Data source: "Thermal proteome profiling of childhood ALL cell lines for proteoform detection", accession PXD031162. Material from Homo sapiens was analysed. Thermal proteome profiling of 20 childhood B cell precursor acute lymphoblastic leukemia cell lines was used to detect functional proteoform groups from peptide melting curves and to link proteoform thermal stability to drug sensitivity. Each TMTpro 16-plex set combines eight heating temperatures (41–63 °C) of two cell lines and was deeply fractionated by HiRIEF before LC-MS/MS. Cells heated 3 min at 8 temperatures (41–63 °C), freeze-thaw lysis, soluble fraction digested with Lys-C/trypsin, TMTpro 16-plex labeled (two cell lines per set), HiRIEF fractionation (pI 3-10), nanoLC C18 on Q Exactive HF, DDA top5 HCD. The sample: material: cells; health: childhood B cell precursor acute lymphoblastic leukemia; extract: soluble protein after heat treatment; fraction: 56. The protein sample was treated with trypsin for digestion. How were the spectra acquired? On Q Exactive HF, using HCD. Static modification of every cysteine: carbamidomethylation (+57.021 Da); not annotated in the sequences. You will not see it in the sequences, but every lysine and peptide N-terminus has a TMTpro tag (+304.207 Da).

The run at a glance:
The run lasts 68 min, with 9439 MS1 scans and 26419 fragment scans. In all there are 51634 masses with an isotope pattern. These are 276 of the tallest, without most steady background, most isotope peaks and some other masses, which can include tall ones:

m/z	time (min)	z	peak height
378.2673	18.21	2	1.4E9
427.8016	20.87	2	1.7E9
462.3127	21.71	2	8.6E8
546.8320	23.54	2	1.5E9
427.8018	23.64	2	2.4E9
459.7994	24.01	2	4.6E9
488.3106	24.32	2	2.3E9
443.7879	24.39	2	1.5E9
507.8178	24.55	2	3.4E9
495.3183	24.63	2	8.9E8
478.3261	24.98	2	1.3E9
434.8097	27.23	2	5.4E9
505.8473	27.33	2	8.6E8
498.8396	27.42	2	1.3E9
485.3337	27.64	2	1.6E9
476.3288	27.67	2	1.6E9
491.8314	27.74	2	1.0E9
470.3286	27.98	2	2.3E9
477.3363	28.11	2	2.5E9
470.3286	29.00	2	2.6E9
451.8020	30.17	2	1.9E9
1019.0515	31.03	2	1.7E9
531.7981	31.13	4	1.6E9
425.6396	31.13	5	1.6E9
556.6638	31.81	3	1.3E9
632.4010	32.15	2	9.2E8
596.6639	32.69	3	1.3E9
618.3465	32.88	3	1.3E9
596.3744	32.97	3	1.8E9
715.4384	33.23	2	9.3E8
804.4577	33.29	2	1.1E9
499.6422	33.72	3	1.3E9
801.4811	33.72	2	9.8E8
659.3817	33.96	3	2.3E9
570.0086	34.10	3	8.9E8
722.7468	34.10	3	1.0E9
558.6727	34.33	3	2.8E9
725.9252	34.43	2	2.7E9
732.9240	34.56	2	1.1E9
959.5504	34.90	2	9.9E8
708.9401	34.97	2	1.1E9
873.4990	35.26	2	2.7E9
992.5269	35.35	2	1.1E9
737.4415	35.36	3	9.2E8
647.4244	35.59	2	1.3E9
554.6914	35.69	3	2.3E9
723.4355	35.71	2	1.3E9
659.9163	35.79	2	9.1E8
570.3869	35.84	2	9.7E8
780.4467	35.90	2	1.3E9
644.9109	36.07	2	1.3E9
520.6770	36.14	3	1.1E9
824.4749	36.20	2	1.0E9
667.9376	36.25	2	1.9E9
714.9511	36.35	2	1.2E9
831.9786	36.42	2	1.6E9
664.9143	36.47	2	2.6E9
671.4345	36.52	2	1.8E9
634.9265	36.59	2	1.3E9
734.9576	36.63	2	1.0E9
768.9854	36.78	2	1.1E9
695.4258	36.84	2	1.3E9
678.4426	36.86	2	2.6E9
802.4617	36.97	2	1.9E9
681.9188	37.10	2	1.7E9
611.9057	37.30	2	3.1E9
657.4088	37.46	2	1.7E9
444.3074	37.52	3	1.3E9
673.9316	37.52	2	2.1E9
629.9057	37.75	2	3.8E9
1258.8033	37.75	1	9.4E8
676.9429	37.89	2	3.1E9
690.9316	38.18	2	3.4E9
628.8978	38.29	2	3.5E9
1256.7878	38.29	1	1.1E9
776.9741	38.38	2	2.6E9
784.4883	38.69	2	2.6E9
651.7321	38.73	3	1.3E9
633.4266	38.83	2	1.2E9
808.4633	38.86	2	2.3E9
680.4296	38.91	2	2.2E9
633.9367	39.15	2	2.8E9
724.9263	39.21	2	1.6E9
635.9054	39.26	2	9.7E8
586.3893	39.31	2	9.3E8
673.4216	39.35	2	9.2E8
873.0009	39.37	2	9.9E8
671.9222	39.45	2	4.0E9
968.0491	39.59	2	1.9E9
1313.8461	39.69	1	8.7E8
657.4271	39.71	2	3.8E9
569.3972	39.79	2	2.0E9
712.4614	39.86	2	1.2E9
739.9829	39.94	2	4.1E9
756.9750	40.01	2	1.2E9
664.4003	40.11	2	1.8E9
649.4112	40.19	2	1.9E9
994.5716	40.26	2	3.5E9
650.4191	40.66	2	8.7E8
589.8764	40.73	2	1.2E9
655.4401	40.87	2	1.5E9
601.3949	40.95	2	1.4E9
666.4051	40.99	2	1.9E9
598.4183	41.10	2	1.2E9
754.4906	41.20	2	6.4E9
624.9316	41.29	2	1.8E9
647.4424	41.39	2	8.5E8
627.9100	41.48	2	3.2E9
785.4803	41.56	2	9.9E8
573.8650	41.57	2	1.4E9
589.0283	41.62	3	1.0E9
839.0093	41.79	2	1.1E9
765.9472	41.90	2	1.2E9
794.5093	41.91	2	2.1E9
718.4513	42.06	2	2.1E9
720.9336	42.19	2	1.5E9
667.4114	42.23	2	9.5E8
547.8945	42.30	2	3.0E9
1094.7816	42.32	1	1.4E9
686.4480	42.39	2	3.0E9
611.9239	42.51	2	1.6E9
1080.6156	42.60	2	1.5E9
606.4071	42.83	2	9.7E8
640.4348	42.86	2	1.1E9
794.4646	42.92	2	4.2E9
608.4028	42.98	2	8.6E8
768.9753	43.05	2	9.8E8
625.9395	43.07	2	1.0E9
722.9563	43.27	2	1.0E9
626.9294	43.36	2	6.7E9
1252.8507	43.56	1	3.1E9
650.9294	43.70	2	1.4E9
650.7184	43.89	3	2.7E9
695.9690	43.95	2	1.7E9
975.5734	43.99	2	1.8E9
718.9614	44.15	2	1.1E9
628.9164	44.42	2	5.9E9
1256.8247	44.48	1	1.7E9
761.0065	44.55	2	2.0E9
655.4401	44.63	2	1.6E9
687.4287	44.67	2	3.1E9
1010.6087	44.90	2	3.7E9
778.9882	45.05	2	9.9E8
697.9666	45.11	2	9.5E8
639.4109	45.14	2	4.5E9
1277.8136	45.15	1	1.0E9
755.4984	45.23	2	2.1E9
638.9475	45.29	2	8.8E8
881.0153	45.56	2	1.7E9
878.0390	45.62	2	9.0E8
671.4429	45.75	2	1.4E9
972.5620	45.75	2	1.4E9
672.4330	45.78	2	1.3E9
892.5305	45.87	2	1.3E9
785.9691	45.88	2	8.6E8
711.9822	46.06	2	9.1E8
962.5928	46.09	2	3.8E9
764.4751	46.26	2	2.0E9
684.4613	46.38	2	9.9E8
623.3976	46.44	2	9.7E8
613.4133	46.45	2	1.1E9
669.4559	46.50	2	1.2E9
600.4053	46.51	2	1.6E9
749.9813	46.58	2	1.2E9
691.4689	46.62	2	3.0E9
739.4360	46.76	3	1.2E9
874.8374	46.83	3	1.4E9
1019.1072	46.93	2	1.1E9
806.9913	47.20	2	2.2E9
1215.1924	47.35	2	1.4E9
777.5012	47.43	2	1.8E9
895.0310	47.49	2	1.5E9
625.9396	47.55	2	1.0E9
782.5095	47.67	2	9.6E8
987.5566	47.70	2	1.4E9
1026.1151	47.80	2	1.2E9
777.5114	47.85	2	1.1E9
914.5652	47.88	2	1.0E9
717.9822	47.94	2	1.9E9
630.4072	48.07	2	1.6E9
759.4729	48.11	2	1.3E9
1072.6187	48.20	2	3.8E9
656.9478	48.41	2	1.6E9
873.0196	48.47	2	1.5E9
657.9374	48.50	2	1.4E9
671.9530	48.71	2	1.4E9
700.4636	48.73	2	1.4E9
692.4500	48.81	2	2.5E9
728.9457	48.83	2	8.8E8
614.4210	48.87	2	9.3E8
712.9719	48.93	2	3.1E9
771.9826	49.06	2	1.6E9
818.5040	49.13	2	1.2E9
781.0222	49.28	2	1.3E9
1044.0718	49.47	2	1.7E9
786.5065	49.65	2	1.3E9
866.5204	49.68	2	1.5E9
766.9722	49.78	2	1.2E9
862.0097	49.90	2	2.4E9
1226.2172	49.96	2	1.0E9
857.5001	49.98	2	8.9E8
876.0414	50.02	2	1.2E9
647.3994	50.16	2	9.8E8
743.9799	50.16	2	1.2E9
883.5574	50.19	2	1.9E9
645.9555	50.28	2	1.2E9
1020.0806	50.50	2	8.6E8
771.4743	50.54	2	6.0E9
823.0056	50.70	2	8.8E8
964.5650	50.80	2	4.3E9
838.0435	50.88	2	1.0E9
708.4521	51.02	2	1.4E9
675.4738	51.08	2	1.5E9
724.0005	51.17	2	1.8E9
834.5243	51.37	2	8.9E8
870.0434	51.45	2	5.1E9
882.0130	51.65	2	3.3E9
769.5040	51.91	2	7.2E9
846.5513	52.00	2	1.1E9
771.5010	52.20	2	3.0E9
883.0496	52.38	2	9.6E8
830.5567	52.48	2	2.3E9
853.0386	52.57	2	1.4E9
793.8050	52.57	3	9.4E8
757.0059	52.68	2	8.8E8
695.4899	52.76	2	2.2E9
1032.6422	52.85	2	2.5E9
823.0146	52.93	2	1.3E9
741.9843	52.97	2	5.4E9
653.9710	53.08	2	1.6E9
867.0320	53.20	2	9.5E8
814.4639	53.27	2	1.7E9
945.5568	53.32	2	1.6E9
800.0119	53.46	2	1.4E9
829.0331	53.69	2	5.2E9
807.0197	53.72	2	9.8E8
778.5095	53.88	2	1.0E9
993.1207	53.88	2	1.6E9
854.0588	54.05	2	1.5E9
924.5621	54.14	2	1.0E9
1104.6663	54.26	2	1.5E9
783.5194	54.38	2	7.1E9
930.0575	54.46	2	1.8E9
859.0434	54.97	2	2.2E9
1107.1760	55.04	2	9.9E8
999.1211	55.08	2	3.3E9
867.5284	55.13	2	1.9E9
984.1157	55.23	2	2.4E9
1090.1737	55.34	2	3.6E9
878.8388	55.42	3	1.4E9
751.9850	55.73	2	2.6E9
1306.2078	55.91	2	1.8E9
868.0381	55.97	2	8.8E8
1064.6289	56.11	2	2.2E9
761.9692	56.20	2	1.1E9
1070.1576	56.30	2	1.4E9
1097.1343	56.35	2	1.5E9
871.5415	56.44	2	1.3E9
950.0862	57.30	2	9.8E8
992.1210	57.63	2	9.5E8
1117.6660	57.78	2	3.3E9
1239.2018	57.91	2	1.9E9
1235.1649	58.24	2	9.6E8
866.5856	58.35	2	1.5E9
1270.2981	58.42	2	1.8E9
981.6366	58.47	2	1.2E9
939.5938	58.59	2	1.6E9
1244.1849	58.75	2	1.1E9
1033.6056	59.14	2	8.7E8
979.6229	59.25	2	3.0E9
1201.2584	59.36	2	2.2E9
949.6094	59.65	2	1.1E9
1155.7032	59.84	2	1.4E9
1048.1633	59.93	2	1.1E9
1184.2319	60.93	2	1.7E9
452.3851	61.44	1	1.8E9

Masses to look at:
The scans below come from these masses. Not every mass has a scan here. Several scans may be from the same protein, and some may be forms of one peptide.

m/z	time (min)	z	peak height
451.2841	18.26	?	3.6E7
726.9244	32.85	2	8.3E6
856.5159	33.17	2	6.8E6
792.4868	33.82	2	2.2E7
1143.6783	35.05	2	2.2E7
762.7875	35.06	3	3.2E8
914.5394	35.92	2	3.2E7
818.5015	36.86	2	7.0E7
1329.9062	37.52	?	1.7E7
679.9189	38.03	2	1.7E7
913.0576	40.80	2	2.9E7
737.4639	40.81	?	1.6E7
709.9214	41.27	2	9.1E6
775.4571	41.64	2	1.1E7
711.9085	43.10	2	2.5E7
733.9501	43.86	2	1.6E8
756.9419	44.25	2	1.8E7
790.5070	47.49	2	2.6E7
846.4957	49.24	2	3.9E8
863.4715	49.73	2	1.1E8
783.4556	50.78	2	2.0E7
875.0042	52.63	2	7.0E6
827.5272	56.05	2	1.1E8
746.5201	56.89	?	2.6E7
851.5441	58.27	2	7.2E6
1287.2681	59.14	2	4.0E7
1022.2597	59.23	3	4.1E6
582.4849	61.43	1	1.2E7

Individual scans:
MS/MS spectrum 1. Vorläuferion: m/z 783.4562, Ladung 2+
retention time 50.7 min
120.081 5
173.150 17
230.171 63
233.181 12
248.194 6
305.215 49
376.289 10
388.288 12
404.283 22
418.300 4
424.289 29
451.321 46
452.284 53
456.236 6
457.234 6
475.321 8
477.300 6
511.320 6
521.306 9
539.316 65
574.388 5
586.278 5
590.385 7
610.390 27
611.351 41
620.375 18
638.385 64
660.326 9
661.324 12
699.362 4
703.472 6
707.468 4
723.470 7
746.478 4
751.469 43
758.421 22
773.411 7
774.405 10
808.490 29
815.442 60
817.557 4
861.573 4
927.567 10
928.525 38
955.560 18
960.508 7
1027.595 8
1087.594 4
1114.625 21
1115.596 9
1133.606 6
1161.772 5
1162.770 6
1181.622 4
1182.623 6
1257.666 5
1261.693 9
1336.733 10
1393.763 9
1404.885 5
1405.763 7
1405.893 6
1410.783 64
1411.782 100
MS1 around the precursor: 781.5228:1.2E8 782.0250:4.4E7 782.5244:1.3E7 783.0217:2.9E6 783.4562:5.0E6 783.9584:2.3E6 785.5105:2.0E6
Possible peptides:
- FSVLGFCK | 0.99
Assigned peaks:
120.08	F immonium
305.22	intact tag
424.29	a1
451.32	y1
452.28	b1
511.32	a2
521.31	b2-H2O
539.32	b2
610.39	a3
611.35	y2
620.38	b3-H2O
638.39	b3
723.47	a4
751.47	b4
758.42	y3
808.49	b5
815.44	y4
927.57	a6
928.53	y5
955.56	b6
1027.60	y6
1087.59	a7
1114.63	y7
1115.60	b7

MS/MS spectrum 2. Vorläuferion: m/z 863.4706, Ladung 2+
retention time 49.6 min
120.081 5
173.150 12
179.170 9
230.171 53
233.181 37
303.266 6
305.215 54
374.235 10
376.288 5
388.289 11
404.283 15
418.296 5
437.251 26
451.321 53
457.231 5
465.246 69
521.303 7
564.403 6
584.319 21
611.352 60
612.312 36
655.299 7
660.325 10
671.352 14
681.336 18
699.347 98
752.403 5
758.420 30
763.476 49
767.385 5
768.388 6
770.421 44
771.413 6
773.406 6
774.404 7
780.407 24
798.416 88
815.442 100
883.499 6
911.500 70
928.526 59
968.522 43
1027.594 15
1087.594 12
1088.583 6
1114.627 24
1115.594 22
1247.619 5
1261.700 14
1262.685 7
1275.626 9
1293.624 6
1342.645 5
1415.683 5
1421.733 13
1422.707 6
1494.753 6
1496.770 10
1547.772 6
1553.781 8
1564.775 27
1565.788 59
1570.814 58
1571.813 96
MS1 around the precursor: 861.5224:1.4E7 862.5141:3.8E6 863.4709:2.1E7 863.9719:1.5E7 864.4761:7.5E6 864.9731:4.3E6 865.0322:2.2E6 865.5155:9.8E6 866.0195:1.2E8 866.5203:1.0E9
Relative to scan 1, this peptide measures about 160.03 Da heavier. Shared peaks include scan 1's y1, y2, y3, y4, y5, y6 and y7. Shifted by that mass: that scan's b1 to 612.31 (b2 here), b2 to 699.35 (b3 here), b3 to 798.42 (b4 here), b4 to 911.50 (b5 here), b5 to 968.52 (b6 here).
Possible peptides:
- CFSVLGFCK | 0.99
Assigned peaks:
120.08	F immonium
305.22	intact tag
437.25	a1
451.32	y1
465.25	b1
584.32	a2
611.35	y2
612.31	b2
671.35	a3
681.34	b3-H2O
699.35	b3
758.42	y3
770.42	a4
780.41	b4-H2O
798.42	b4
815.44	y4
883.50	a5
911.50	b5
928.53	y5
968.52	b6
1027.59	y6
1087.59	a7
1114.63	y7
1115.59	b7
1247.62	a8
1261.70	y8
1275.63	b8

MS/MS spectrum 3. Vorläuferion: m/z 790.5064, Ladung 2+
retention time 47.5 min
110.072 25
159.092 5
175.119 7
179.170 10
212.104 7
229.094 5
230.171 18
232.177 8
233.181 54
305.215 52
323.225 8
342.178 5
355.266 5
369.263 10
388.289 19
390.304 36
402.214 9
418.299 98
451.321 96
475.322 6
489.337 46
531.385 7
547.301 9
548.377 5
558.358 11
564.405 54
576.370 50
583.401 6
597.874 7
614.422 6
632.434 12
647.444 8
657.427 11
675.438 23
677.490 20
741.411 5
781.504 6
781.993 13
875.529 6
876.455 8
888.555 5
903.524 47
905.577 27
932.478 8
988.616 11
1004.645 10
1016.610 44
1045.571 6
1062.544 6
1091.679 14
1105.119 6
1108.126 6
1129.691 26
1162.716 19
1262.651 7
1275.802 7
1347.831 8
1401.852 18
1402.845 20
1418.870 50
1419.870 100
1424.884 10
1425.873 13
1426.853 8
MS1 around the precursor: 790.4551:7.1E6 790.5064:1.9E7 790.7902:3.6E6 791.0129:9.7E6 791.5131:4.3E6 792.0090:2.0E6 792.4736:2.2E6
Possible peptides:
- LASVNNLLK | 0.99
Assigned peaks:
229.09	internal-NN
305.22	intact tag
342.18	internal-NNL
390.30	a1
418.30	b1
451.32	y1
489.34	b2
548.38	a3
558.36	b3-H2O
564.41	y2
576.37	b3
647.44	a4
657.43	b4-H2O
675.44	b4
677.49	y3
781.50	parent-H2O++
781.99	parent-NH3++
875.53	a6
888.56	y5-NH3
903.52	b6
905.58	y5
988.62	a7
1004.65	y6
1016.61	b7
1091.68	y7
1129.69	b8
1162.72	y8

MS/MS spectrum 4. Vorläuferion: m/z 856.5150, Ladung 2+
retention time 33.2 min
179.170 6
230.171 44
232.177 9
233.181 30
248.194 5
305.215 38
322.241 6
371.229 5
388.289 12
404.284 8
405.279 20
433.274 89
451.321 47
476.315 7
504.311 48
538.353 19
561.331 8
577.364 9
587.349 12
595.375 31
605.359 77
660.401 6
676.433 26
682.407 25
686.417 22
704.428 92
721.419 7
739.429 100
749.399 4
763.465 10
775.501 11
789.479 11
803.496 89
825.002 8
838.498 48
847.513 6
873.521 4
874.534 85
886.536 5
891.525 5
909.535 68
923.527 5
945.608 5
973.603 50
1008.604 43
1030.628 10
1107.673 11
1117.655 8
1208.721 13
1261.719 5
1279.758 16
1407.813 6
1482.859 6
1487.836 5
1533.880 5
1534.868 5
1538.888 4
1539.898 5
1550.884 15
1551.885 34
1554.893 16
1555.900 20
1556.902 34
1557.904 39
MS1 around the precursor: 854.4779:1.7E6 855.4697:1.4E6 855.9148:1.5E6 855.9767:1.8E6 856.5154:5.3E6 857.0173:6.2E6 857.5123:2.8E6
Possible peptides:
- QATVVAVGSGSK | 0.99
Assigned peaks:
305.22	intact tag
371.23	internal-ATVV
405.28	a1
433.27	b1
451.32	y1
476.32	a2
504.31	b2
538.35	y2
577.36	a3
587.35	b3-H2O
595.38	y3
605.36	b3
676.43	a4
682.41	y4
686.42	b4-H2O
704.43	b4
721.42	y5-H2O
739.43	y5
775.50	a5
803.50	b5
838.50	y6
847.51	parent-H2O++
874.53	b6
891.53	y7-H2O
909.54	y7
945.61	a7
973.60	b7
1008.60	y8
1030.63	b8
1107.67	y9
1117.66	b9
1208.72	y10
1261.72	b11
1279.76	y11

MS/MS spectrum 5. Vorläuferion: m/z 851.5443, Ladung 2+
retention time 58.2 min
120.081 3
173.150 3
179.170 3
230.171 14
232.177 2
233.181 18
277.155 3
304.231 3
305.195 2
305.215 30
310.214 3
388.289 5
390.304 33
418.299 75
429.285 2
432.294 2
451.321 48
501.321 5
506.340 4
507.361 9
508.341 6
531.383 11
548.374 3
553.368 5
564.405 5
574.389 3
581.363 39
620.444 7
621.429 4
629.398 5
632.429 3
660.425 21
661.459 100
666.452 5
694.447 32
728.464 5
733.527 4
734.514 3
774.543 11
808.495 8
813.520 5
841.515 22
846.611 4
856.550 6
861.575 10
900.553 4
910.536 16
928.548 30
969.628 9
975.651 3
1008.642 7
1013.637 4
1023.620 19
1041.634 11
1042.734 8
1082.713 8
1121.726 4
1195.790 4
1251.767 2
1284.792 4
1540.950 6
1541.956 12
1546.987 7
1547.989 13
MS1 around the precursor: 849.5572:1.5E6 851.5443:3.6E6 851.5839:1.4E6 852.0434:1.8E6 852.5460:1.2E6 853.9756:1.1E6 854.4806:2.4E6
Possible peptides:
- IYLFSLPIK | 0.99
Assigned peaks:
120.08	F immonium
277.16	internal-YL
305.22	intact tag
390.30	a1
418.30	b1
451.32	y1
553.37	a2
564.41	y2
581.36	b2
661.46	y3
666.45	a3
694.45	b3
774.54	y4
813.52	a4
841.52	b4
861.58	y5
900.55	a5
910.54	b5-H2O
928.55	b5
1008.64	y6
1013.64	a6
1023.62	b6-H2O
1041.63	b6
1121.73	y7
1251.77	b8
1284.79	y8

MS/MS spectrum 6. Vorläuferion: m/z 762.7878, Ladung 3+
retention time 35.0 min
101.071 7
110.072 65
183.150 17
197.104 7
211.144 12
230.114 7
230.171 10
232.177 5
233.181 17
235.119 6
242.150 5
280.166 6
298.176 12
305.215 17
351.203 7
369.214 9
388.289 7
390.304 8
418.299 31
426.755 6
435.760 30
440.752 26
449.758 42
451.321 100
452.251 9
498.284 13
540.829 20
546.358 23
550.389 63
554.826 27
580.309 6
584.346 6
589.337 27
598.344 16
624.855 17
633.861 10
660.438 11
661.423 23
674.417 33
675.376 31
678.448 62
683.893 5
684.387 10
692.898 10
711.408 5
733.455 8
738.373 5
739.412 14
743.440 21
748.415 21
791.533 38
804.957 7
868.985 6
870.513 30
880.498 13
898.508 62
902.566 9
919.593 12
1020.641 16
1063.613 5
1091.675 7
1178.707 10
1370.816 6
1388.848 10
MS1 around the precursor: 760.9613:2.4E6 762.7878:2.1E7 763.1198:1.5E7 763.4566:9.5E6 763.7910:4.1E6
Possible peptides:
- LQQSHPLSATQIQVK | 0.99
Assigned peaks:
101.07	Q immonium
110.07	H immonium
183.15	internal-PL-CO
211.14	internal-PL
230.11	internal-TQ
235.12	internal-HP
242.15	internal-QI
280.17	internal-PLS-H2O
298.18	internal-PLS
305.22	intact tag
369.21	internal-PLSA
390.30	a1
418.30	b1
440.75	b5-H2O++
449.76	b5++
451.32	y1
498.28	b6++
546.36	b2
550.39	y2
554.83	b7++
589.34	b8-H2O++
598.34	b8++
624.86	b9-H2O++
633.86	b9++
660.44	y3-H2O
661.42	y3-NH3
674.42	b3
675.38	b10-H2O++
678.45	y3
684.39	b10++
739.41	b11-H2O++
743.44	b4-H2O
748.42	b11++
791.53	y4
804.96	b12++
868.99	b13++
870.51	a5
880.50	b5-H2O
898.51	b5
902.57	y5-NH3
919.59	y5
1020.64	y6
1091.68	y7
1178.71	y8
1388.85	y10

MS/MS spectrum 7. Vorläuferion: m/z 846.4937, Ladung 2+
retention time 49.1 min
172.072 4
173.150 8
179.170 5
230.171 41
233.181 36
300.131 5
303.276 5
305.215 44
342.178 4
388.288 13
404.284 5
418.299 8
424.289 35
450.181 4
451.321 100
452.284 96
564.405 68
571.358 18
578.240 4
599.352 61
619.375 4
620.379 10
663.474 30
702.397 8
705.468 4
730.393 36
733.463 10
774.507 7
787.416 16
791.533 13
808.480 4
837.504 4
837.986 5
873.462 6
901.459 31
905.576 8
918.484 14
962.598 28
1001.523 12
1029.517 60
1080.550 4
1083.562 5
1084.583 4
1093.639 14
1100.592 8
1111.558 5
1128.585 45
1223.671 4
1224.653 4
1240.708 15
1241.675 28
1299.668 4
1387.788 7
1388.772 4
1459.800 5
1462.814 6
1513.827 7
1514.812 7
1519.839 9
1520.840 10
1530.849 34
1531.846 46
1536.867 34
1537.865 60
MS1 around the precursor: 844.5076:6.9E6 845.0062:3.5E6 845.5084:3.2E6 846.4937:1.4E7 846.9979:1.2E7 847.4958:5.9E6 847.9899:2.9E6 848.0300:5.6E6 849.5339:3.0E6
Possible peptides:
- FFMGNQVLK | 0.99
Assigned peaks:
172.07	internal-GN
300.13	internal-GNQ
305.22	intact tag
342.18	internal-NQV
424.29	a1
450.18	internal-FMGN
451.32	y1
452.28	b1
564.41	y2
571.36	a2
599.35	b2
663.47	y3
702.40	a3
730.39	b3
774.51	y4-NH3
787.42	b4
791.53	y4
837.99	parent-NH3++
873.46	a5
901.46	b5
905.58	y5
962.60	y6
1001.52	a6
1029.52	b6
1093.64	y7
1100.59	a7
1111.56	b7-NH3
1128.59	b7
1224.65	b8-NH3
1240.71	y8
1241.68	b8

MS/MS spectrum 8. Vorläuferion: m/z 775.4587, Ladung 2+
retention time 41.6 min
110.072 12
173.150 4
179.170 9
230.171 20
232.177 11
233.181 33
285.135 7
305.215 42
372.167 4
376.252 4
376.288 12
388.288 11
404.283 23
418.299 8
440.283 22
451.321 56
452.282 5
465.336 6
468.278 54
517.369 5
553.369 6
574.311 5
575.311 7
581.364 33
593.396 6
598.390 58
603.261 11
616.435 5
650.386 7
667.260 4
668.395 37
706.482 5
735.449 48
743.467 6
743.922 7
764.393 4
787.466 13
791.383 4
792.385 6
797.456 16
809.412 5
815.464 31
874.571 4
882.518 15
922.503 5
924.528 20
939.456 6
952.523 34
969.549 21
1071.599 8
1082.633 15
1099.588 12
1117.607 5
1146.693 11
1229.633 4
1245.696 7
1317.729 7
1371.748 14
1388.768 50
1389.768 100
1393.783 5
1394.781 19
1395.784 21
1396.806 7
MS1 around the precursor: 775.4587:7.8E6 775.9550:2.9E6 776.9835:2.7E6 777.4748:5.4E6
Possible peptides:
- YLSFHFK | 0.99
Assigned peaks:
110.07	H immonium
285.14	internal-FH
305.22	intact tag
372.17	internal-SFH
440.28	a1
451.32	y1
468.28	b1
553.37	a2
581.36	b2
598.39	y2
650.39	b3-H2O
668.40	b3
735.45	y3
787.47	a4
797.46	b4-H2O
815.46	b4
882.52	y4
924.53	a5
952.52	b5
969.55	y5
1071.60	a6
1082.63	y6
1099.59	b6

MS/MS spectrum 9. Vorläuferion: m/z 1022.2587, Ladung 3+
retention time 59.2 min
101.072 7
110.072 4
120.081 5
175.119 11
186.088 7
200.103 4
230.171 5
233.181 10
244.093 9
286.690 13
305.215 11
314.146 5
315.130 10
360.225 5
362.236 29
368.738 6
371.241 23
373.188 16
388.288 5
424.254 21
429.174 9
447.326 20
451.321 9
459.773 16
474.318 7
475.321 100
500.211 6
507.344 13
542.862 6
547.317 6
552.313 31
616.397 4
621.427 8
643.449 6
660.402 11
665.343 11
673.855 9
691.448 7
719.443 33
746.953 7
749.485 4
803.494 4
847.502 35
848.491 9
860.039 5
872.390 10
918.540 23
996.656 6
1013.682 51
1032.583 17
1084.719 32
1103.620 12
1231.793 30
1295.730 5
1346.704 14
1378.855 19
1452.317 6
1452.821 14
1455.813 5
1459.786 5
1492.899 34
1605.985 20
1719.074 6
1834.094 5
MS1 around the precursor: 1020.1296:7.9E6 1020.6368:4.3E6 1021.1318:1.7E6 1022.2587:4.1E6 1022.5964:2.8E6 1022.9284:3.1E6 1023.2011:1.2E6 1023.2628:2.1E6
Possible peptides:
- GLPFQANAQDIINFFAPLKPVR | 0.99
Assigned peaks:
101.07	Q immonium
120.08	F immonium
175.12	y1
186.09	internal-AN
200.10	internal-QA
244.09	internal-QD
305.22	intact tag
314.15	internal-QAN
315.13	internal-AQD
362.24	b1
371.24	y3
373.19	internal-PFQ
429.17	internal-NAQD
447.33	a2
475.32	b2
507.34	y6++
542.86	y7++
616.40	y8++
643.45	internal-PLK
691.45	a4
719.44	b4
746.95	y10++
803.49	y11++
847.50	b5
860.04	y12++
918.54	b6
996.66	y6-NH3
1013.68	y6
1032.58	b7
1084.72	y7
1103.62	b8
1231.79	y8
1295.73	y20++
1346.70	b10
1378.86	y9
1459.79	b11
1492.90	y10
1605.99	y11
1719.07	y12
1834.09	y13

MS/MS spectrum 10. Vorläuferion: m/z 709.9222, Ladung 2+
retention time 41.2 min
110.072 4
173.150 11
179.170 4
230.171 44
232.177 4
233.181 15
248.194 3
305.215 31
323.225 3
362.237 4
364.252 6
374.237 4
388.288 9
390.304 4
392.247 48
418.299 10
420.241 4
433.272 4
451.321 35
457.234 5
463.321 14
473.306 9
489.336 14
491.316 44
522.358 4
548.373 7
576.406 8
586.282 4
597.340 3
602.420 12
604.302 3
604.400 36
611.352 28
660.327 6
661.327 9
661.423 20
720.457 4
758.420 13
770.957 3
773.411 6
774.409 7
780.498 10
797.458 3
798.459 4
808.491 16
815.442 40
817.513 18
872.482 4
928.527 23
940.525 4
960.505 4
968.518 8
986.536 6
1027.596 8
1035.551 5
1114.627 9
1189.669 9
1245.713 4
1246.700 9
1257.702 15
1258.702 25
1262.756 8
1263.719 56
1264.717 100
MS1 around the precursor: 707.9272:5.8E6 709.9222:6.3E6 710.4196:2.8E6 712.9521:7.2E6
Compared with scan 1, the neutral mass is about 147.07 Da lighter. Shared peaks include that scan's y1, y2, y3, y4, y5 and y6. Moved by the same mass: that scan's b2 to 392.25 (b1 here), b3 to 491.32 (b2 here), b4 to 604.40 (b3 here), b5 to 661.42 (b4 here), b6 to 808.49 (b5 here).
Possible peptides:
- SVLGFCK | 0.99
Assigned peaks:
305.22	intact tag
364.25	a1
392.25	b1
451.32	y1
463.32	a2
473.31	b2-H2O
491.32	b2
576.41	a3
604.40	b3
611.35	y2
661.42	b4
758.42	y3
780.50	a5
808.49	b5
815.44	y4
928.53	y5
940.53	a6
968.52	b6
1027.60	y6

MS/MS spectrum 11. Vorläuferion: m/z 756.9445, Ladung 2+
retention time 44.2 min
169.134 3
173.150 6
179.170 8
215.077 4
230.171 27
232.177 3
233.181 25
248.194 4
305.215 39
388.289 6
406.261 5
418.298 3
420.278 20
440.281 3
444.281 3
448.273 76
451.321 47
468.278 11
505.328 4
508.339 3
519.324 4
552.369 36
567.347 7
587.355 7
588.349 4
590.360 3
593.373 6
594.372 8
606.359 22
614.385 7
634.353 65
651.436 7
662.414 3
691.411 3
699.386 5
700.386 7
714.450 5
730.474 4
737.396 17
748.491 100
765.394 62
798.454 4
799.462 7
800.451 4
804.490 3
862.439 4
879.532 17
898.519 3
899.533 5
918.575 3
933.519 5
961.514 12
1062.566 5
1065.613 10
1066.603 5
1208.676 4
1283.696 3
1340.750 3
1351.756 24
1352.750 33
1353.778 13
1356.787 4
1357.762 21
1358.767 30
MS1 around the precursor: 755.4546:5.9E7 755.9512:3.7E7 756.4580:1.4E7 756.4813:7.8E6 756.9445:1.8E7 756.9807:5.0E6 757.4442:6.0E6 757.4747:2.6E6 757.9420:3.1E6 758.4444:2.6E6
Possible peptides:
- E[Methyl]WMPVTK | 0.90
Assigned peaks:
305.22	intact tag
420.28	a1
448.27	b1
451.32	y1
552.37	y2
606.36	a2
634.35	b2
651.44	y3
730.47	y4-H2O
737.40	a3
748.49	y4
765.39	b3
862.44	b4
879.53	y5
933.52	a5
961.51	b5
1062.57	b6
1065.61	y6

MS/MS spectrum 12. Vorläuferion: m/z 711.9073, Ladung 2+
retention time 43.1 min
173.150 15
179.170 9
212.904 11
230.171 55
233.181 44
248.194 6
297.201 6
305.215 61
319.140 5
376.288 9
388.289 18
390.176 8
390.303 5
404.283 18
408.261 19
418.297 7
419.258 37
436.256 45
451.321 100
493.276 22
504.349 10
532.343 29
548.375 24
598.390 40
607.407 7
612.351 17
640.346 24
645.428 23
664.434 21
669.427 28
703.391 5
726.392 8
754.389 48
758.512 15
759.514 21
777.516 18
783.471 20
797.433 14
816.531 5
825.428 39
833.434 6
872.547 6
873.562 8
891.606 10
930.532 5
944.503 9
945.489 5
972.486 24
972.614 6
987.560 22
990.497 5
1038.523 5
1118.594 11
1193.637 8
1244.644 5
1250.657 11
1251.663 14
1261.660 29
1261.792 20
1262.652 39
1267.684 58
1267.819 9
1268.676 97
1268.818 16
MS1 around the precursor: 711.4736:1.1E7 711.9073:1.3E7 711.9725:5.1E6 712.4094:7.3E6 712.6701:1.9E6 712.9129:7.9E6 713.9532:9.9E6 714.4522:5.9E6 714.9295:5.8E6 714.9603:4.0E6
Possible peptides:
- MGFNAFK | 0.99
Assigned peaks:
305.22	intact tag
319.14	internal-GFN
390.18	internal-GFNA
408.26	a1
436.26	b1
451.32	y1
493.28	b2
598.39	y2
612.35	a3
640.35	b3
669.43	y3
703.39	parent-NH3++
726.39	a4
754.39	b4
783.47	y4
797.43	a5
825.43	b5
930.53	y5
944.50	a6
972.49	b6
987.56	y6
Likely co-fragmented peptide: NIILGGVK (2+, m/z 711.47): b2 532.34, y3 607.41, b3 645.43, y4 664.43, b4 758.51, y5 777.52

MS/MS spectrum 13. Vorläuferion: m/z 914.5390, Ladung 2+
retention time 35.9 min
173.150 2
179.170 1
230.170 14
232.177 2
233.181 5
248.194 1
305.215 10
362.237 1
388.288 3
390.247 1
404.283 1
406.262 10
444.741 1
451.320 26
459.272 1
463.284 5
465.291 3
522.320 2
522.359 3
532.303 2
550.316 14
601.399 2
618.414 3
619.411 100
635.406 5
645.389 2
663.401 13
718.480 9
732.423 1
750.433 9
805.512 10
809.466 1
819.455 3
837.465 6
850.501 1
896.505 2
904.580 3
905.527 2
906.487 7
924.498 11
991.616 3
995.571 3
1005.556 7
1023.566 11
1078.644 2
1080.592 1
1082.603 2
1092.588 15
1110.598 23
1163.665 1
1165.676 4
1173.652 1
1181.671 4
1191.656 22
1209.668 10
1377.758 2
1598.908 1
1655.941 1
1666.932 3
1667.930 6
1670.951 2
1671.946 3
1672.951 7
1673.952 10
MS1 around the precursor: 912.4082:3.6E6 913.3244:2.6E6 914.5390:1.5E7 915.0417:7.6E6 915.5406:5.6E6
Possible peptides:
- TGSISSSVSVPAK | 0.99
Assigned peaks:
305.22	intact tag
406.26	b1
451.32	y1
463.28	b2
522.32	a3
522.36	y2
532.30	b3-H2O
550.32	b3
601.40	y3-H2O
619.41	y3
635.41	a4
645.39	b4-H2O
663.40	b4
718.48	y4
732.42	b5-H2O
750.43	b5
805.51	y5
809.47	a6
819.46	b6-H2O
837.47	b6
896.51	a7
904.58	y6
905.53	parent-H2O++
906.49	b7-H2O
924.50	b7
991.62	y7
995.57	a8
1005.56	b8-H2O
1023.57	b8
1078.64	y8
1082.60	a9
1092.59	b9-H2O
1110.60	b9
1165.68	y9
1181.67	a10
1191.66	b10-H2O
1209.67	b10
1377.76	b12

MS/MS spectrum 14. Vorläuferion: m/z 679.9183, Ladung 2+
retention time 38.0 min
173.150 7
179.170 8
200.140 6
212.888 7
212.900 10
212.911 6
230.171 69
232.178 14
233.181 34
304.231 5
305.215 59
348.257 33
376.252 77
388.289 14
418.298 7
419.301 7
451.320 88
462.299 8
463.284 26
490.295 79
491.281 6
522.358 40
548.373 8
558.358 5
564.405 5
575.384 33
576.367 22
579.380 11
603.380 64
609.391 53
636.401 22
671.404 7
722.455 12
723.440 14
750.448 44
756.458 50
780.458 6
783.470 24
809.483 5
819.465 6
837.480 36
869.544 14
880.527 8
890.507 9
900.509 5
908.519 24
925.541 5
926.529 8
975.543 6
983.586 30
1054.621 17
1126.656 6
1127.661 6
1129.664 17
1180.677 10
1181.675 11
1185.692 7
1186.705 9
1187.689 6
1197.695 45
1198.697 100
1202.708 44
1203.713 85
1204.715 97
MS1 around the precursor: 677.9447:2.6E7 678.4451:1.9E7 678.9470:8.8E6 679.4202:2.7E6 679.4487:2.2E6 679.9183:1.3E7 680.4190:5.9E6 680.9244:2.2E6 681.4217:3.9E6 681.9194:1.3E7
Possible peptides:
- ANIFSAK | 0.99
Assigned peaks:
305.22	intact tag
348.26	a1
376.25	b1
451.32	y1
462.30	a2
490.30	b2
522.36	y2
575.38	a3
603.38	b3
609.39	y3
671.40	parent-NH3++
722.46	a4
750.45	b4
756.46	y4
809.48	a5
819.47	b5-H2O
837.48	b5
869.54	y5
880.53	a6
890.51	b6-H2O
908.52	b6
983.59	y6

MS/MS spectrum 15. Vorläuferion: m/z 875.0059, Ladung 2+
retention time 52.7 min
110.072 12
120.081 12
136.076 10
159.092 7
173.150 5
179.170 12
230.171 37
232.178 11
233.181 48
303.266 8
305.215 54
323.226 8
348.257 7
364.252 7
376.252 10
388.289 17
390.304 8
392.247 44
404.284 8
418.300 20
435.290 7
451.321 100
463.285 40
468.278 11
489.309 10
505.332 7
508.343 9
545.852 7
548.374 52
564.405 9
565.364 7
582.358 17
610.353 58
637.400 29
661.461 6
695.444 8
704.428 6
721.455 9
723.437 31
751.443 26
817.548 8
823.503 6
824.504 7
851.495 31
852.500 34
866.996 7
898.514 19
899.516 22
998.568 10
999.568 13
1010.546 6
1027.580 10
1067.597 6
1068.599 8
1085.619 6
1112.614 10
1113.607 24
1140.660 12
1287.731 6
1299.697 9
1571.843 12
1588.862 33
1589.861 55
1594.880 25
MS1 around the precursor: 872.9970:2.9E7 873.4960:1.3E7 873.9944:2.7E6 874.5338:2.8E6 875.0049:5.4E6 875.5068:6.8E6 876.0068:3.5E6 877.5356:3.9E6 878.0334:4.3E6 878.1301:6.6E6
Possible peptides:
- SAFLQFNWK | 0.99
Assigned peaks:
120.08	F immonium
159.09	W immonium
305.22	intact tag
364.25	a1
392.25	b1
435.29	a2
451.32	y1
463.29	b2
582.36	a3
610.35	b3
637.40	y2
695.44	a4
723.44	b4
751.44	y3
823.50	a5
851.50	b5
898.51	y4
899.52	y4 13C
998.57	b6
1112.61	b7

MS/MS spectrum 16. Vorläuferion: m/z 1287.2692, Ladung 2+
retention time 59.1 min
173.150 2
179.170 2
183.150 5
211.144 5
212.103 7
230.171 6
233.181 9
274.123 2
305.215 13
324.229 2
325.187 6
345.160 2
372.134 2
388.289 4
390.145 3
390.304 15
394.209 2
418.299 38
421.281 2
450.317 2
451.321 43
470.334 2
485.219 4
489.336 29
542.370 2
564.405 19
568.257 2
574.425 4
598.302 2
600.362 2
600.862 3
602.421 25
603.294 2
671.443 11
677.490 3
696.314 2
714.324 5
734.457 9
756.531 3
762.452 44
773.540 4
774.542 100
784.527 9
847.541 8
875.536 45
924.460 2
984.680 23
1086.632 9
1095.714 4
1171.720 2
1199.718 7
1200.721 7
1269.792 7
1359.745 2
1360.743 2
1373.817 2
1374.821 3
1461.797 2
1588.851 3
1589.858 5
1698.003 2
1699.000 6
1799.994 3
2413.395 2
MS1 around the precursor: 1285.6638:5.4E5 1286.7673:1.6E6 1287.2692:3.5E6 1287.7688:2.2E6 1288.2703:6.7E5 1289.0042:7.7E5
Possible peptides:
- IALCLPNICTQPIPLLK via the M+1 peak | 0.99
Assigned peaks:
183.15	internal-LP-CO
211.14	internal-LP
212.10	internal-PN
274.12	internal-LC
305.22	intact tag
324.23	internal-IPL
325.19	internal-LPN
345.16	internal-ALC
372.13	internal-CTQ-H2O
390.15	internal-CTQ
390.30	a1
418.30	b1
421.28	internal-PIPL
451.32	y1
485.22	internal-CLPN
489.34	b2
564.41	y2
574.43	a3
602.42	b3
677.49	y3
714.32	internal-PNICTQ
734.46	a4
756.53	y4-H2O
762.45	b4
774.54	y4
847.54	a5
875.54	b5
984.68	y6
1086.63	b7
1095.71	y7-NH3
1171.72	a8
1199.72	b8
1200.72	b8 13C
1359.75	b9
1360.74	b9 13C
1373.82	y9
1374.82	y9 13C
1588.85	b11
1589.86	b11 13C
1698.00	y12
1699.00	y12 13C

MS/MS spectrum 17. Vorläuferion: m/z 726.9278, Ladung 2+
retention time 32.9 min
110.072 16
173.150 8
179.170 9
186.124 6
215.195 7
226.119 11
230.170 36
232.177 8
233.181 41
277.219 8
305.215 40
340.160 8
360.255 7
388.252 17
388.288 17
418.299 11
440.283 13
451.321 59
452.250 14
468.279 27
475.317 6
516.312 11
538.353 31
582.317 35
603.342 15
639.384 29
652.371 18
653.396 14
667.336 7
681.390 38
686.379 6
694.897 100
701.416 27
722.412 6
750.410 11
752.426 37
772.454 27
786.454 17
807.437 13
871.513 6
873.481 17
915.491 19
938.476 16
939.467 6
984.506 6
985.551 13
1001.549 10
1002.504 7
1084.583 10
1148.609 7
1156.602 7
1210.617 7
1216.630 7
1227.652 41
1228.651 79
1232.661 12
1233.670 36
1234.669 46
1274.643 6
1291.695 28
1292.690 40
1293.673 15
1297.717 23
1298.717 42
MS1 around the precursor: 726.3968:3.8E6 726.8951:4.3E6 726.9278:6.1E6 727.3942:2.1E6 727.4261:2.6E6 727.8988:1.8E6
Possible peptides:
- YNVAYSK | 0.90
Assigned peaks:
305.22	intact tag
440.28	a1
451.32	y1
468.28	b1
538.35	y2
582.32	b2
653.40	a3
681.39	b3
701.42	y3
752.43	b4
772.45	y4
915.49	b5
984.51	b6-H2O
Likely co-fragmented peptide: M[Oxidation]QSFGMK (2+, m/z 726.89): y3 639.38, y4 786.45, y5 873.48, y6 1001.55

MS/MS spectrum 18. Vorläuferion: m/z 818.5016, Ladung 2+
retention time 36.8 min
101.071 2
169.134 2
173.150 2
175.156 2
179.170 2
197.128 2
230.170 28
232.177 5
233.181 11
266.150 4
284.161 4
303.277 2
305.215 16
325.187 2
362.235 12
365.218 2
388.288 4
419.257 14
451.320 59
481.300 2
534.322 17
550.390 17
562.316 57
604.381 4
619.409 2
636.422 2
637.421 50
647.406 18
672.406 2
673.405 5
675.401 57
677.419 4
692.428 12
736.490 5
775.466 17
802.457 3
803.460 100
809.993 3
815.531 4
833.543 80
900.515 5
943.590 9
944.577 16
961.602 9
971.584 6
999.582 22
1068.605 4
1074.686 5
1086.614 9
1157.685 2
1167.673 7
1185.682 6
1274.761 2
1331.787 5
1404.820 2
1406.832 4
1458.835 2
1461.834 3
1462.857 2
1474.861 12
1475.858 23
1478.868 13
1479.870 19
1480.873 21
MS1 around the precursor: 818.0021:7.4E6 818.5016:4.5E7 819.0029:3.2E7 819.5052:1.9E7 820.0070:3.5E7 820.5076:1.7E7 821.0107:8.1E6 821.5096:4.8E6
Possible peptides:
- GGE[Methyl]IQPVSVK | 0.90
Assigned peaks:
101.07	Q immonium
169.13	internal-PV-CO
197.13	internal-PV
266.15	internal-PVS-H2O
284.16	internal-PVS
305.22	intact tag
325.19	internal-QPV
362.24	b1
419.26	b2
451.32	y1
481.30	y6++
534.32	a3
550.39	y2
562.32	b3
619.41	y3-H2O
637.42	y3
647.41	a4
675.40	b4
736.49	y4
775.47	a5
803.46	b5
809.99	parent-NH3++
815.53	y5-H2O
833.54	y5
900.52	b6
943.59	y6-H2O
944.58	y6-NH3
961.60	y6
971.58	a7
999.58	b7
1068.61	b8-H2O
1074.69	y7
1086.61	b8
1157.69	a9
1167.67	b9-H2O
1185.68	b9
1274.76	y9

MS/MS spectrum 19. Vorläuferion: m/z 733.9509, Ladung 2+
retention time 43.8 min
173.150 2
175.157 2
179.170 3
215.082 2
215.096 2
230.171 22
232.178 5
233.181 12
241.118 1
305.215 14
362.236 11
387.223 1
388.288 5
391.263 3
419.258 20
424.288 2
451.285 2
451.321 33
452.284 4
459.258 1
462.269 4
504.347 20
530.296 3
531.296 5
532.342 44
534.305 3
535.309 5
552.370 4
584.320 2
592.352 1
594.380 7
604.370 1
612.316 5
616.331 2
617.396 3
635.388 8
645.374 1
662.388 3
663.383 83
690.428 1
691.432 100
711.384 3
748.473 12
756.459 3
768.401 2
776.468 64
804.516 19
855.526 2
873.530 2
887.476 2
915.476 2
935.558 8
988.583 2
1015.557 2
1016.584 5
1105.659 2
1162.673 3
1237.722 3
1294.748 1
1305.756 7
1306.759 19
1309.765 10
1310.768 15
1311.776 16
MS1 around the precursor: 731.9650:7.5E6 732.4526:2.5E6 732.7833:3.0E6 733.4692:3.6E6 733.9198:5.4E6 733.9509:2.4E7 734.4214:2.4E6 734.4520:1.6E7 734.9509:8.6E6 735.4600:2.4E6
Possible peptides:
- GGIMLPE[Methyl]K | 0.90
Assigned peaks:
241.12	internal-PE[Methyl]
305.22	intact tag
362.24	b1
391.26	a2
419.26	b2
451.32	y1
504.35	a3
532.34	b3
594.38	y2
635.39	a4
645.37	b4-H2O
663.38	b4
691.43	y3
748.47	a5
776.47	b5
804.52	y4
935.56	y5
988.58	a7
1016.58	b7
1105.66	y7

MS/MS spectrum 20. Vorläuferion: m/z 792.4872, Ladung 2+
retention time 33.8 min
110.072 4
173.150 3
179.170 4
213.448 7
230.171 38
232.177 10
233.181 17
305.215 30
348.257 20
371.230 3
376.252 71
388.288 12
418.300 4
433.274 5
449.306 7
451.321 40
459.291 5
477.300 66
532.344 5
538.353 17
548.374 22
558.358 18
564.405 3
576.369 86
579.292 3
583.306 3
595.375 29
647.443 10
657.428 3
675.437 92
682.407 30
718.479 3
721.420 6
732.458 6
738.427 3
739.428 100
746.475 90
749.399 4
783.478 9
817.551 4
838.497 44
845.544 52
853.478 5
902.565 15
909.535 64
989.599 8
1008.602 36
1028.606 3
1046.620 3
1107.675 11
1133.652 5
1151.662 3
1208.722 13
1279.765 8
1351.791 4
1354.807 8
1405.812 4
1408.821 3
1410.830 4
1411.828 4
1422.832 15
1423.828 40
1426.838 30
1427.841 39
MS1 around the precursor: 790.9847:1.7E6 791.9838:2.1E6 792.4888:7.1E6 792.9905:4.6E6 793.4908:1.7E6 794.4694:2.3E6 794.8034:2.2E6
Against scan 4, this peptide measures about 128.06 Da lighter. Shared peaks include scan 4's y3, y4, y5, y6, y7, y8, y9 and y10. Shifted by that mass: that scan's b2 to 376.25 (b1 here), b3 to 477.30 (b2 here), b4 to 576.37 (b3 here), b5 to 675.44 (b4 here), b6 to 746.48 (b5 here).
Possible peptides:
- ATVVAVGSGSK | 0.99
Assigned peaks:
305.22	intact tag
348.26	a1
371.23	internal-TVVA
376.25	b1
449.31	a2
451.32	y1
459.29	b2-H2O
477.30	b2
538.35	y2
548.37	a3
558.36	b3-H2O
576.37	b3
595.38	y3
647.44	a4
657.43	b4-H2O
675.44	b4
682.41	y4
718.48	a5
721.42	y5-H2O
739.43	y5
746.48	b5
783.48	parent-H2O++
817.55	a6
838.50	y6
845.54	b6
902.57	b7
909.54	y7
989.60	b8
1008.60	y8
1028.61	b9-H2O
1046.62	b9
1107.68	y9
1133.65	b10
1208.72	y10

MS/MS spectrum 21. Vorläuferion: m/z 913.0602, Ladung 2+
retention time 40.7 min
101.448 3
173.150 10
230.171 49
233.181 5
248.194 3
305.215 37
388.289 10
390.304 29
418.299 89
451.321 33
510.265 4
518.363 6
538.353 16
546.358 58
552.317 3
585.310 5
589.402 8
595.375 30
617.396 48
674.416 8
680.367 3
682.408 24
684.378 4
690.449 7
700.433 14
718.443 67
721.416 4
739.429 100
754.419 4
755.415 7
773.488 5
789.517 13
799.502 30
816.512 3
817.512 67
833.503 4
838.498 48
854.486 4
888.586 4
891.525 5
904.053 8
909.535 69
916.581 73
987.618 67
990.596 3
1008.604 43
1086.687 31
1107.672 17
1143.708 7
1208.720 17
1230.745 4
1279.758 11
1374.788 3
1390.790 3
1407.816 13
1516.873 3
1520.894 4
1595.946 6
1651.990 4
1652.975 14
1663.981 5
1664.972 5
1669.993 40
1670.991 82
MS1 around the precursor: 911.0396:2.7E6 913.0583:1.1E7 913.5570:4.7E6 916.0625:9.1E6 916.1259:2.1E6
Relative to scan 4, the neutral mass is about 113.09 Da heavier. Shared peaks include that scan's y4, y5, y6, y7, y8, y9, y10 and y11. Shifted by that mass: that scan's b1 to 546.36 (b2 here), b2 to 617.40 (b3 here), b3 to 718.44 (b4 here), b4 to 817.51 (b5 here), b5 to 916.58 (b6 here).
Possible peptides:
- LQATVVAVGSGSK | 0.99
Assigned peaks:
305.22	intact tag
390.30	a1
418.30	b1
451.32	y1
518.36	a2
538.35	y2
546.36	b2
589.40	a3
595.38	y3
617.40	b3
682.41	y4
690.45	a4
700.43	b4-H2O
718.44	b4
721.42	y5-H2O
739.43	y5
789.52	a5
799.50	b5-H2O
817.51	b5
838.50	y6
888.59	a6
891.53	y7-H2O
904.05	parent-H2O++
909.54	y7
916.58	b6
987.62	b7
990.60	y8-H2O
1008.60	y8
1086.69	b8
1107.67	y9
1143.71	b9
1208.72	y10
1230.75	b10
1279.76	y11
1374.79	b12
1390.79	y12-NH3
1407.82	y12

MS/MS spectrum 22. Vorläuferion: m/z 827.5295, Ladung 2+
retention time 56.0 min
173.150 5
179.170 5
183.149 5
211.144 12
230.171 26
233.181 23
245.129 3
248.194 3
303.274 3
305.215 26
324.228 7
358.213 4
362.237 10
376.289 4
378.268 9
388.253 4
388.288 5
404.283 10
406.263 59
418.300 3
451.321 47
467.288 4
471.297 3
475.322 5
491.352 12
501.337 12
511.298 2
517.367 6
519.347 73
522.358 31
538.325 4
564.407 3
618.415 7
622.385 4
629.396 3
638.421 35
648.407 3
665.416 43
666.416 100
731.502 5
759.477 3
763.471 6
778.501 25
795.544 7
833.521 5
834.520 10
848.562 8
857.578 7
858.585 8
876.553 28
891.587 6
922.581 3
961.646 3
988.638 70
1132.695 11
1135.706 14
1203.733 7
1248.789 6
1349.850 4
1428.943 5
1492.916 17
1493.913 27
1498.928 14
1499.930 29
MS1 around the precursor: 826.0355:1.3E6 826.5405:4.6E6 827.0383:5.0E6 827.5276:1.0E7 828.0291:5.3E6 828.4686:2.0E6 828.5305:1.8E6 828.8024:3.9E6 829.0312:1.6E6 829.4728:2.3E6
Possible peptides:
- TLFPLIE[Methyl]AK | 0.90
Assigned peaks:
183.15	internal-PL-CO
211.14	internal-PL
245.13	internal-FP
305.22	intact tag
324.23	internal-PLI
358.21	internal-LFP
378.27	a1
406.26	b1
451.32	y1
467.29	internal-PLIE[Methyl]
471.30	internal-LFPL
491.35	a2
501.34	b2-H2O
519.35	b2
522.36	y2
538.33	internal-PLIE[Methyl]A
638.42	a3
648.41	b3-H2O
665.42	y3
666.42	b3
763.47	b4
778.50	y4
848.56	a5
876.55	b5
891.59	y5
988.64	y6
1132.70	b7
1135.71	y7
1203.73	b8
1248.79	y8

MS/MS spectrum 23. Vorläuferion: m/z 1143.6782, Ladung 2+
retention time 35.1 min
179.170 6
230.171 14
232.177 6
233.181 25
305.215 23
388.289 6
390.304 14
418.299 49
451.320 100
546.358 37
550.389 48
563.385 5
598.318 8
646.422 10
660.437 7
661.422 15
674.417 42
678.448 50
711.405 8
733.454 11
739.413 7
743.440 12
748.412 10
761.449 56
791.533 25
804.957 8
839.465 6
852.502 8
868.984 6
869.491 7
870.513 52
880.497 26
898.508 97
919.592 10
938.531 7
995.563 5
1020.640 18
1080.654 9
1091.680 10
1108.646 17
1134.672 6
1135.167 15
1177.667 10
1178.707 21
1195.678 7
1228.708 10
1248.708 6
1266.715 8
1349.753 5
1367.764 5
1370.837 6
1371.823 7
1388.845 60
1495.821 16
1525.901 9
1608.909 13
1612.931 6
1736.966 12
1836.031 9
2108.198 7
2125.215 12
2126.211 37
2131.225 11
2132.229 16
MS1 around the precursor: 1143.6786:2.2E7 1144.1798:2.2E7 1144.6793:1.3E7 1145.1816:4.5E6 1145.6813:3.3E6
The same neutral mass as scan 6, in a different charge state and at about the same time. Shared peaks include that scan's y2, y3, y4, y5, y6, y7, y8 and y10.
Possible peptides:
- LQQSHPLSATQIQVK | 0.99
Assigned peaks:
305.22	intact tag
390.30	a1
418.30	b1
451.32	y1
546.36	b2
550.39	y2
598.32	internal-PLSATQ
646.42	a3
660.44	y3-H2O
661.42	y3-NH3
674.42	b3
678.45	y3
733.45	a4
739.41	b11-H2O++
743.44	b4-H2O
748.41	b11++
761.45	b4
791.53	y4
804.96	b12++
868.98	b13++
869.49	b13++ 13C
870.51	a5
880.50	b5-H2O
898.51	b5
919.59	y5
995.56	b6
1020.64	y6
1080.65	a7
1091.68	y7
1108.65	b7
1134.67	parent-H2O++
1135.17	parent-NH3++
1177.67	b8-H2O
1178.71	y8
1195.68	b8
1248.71	b9-H2O
1266.72	b9
1349.75	b10-H2O
1367.76	b10
1370.84	y10-H2O
1371.82	y10-NH3
1388.85	y10
1495.82	b11
1525.90	y11
1608.91	b12
1612.93	y12
1736.97	b13
1836.03	b14

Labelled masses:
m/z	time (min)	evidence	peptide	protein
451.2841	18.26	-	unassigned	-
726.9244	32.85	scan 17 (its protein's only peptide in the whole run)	YNVAYSK	PARG (rests on one peptide)
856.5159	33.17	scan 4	QATVVAVGSGSK	HSPE1
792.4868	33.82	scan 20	ATVVAVGSGSK	HSPE1
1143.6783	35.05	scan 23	LQQSHPLSATQIQVK	SPTAN1
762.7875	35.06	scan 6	LQQSHPLSATQIQVK	SPTAN1
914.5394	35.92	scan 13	TGSISSSVSVPAK	ZC3H14
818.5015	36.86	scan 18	GGE[Methyl]IQPVSVK	HSPE1
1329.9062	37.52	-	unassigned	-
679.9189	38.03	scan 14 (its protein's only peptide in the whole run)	ANIFSAK	DCAF6 (rests on one peptide)
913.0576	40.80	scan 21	LQATVVAVGSGSK	HSPE1
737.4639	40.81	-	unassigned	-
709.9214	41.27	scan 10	SVLGFCK	XRCC5
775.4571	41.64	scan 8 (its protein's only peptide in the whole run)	YLSFHFK	BLVRA (rests on one peptide)
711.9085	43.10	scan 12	MGFNAFK	GCA
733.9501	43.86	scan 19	GGIMLPE[Methyl]K	HSPE1
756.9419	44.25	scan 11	E[Methyl]WMPVTK	RPS2
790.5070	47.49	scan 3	LASVNNLLK	SPTAN1
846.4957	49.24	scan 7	FFMGNQVLK	XRCC5
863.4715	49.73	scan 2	CFSVLGFCK	XRCC5
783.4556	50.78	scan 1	FSVLGFCK	XRCC5
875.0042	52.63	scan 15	SAFLQFNWK	SPTAN1
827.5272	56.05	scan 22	TLFPLIE[Methyl]AK	XRCC5
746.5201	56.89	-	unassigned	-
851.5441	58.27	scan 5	IYLFSLPIK	RPS2
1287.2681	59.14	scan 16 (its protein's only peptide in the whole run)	IALCLPNICTQPIPLLK via the M+1 peak	PARG (rests on one peptide)
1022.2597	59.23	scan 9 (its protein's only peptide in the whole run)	GLPFQANAQDIINFFAPLKPVR	GRSF1 (rests on one peptide)
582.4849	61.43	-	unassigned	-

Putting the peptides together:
- Scans 1, 2, 7, 10 and 22: 5 peptides of X-ray repair cross-complementing protein 5 (XRCC5, P13010). These scans cover residues 339-347, 355-363 and 535-543 of its 732 residues.
- Scans 3, 6, 15 and 23: 3 peptides of Spectrin alpha chain, non-erythrocytic 1 (SPTAN1, Q13813). These scans cover residues 321-335, 1690-1698 and 1976-1984 of its 2472 residues.
- Scans 4, 18, 19, 20 and 21: 5 peptides of 10 kDa heat shock protein, mitochondrial (HSPE1, P61604). These scans cover residues 29-36, 42-54 and 57-66 of its 102 residues.
- Scans 5 and 11: 2 peptides of Small ribosomal subunit protein uS5 (RPS2, P15880). These scans cover residues 59-65 and 81-89 of its 293 residues.
- Scans 16 and 17: 2 peptides of Poly(ADP-ribose) glycohydrolase (PARG, Q86W56). These scans cover residues 560-566 and 600-616 of its 976 residues.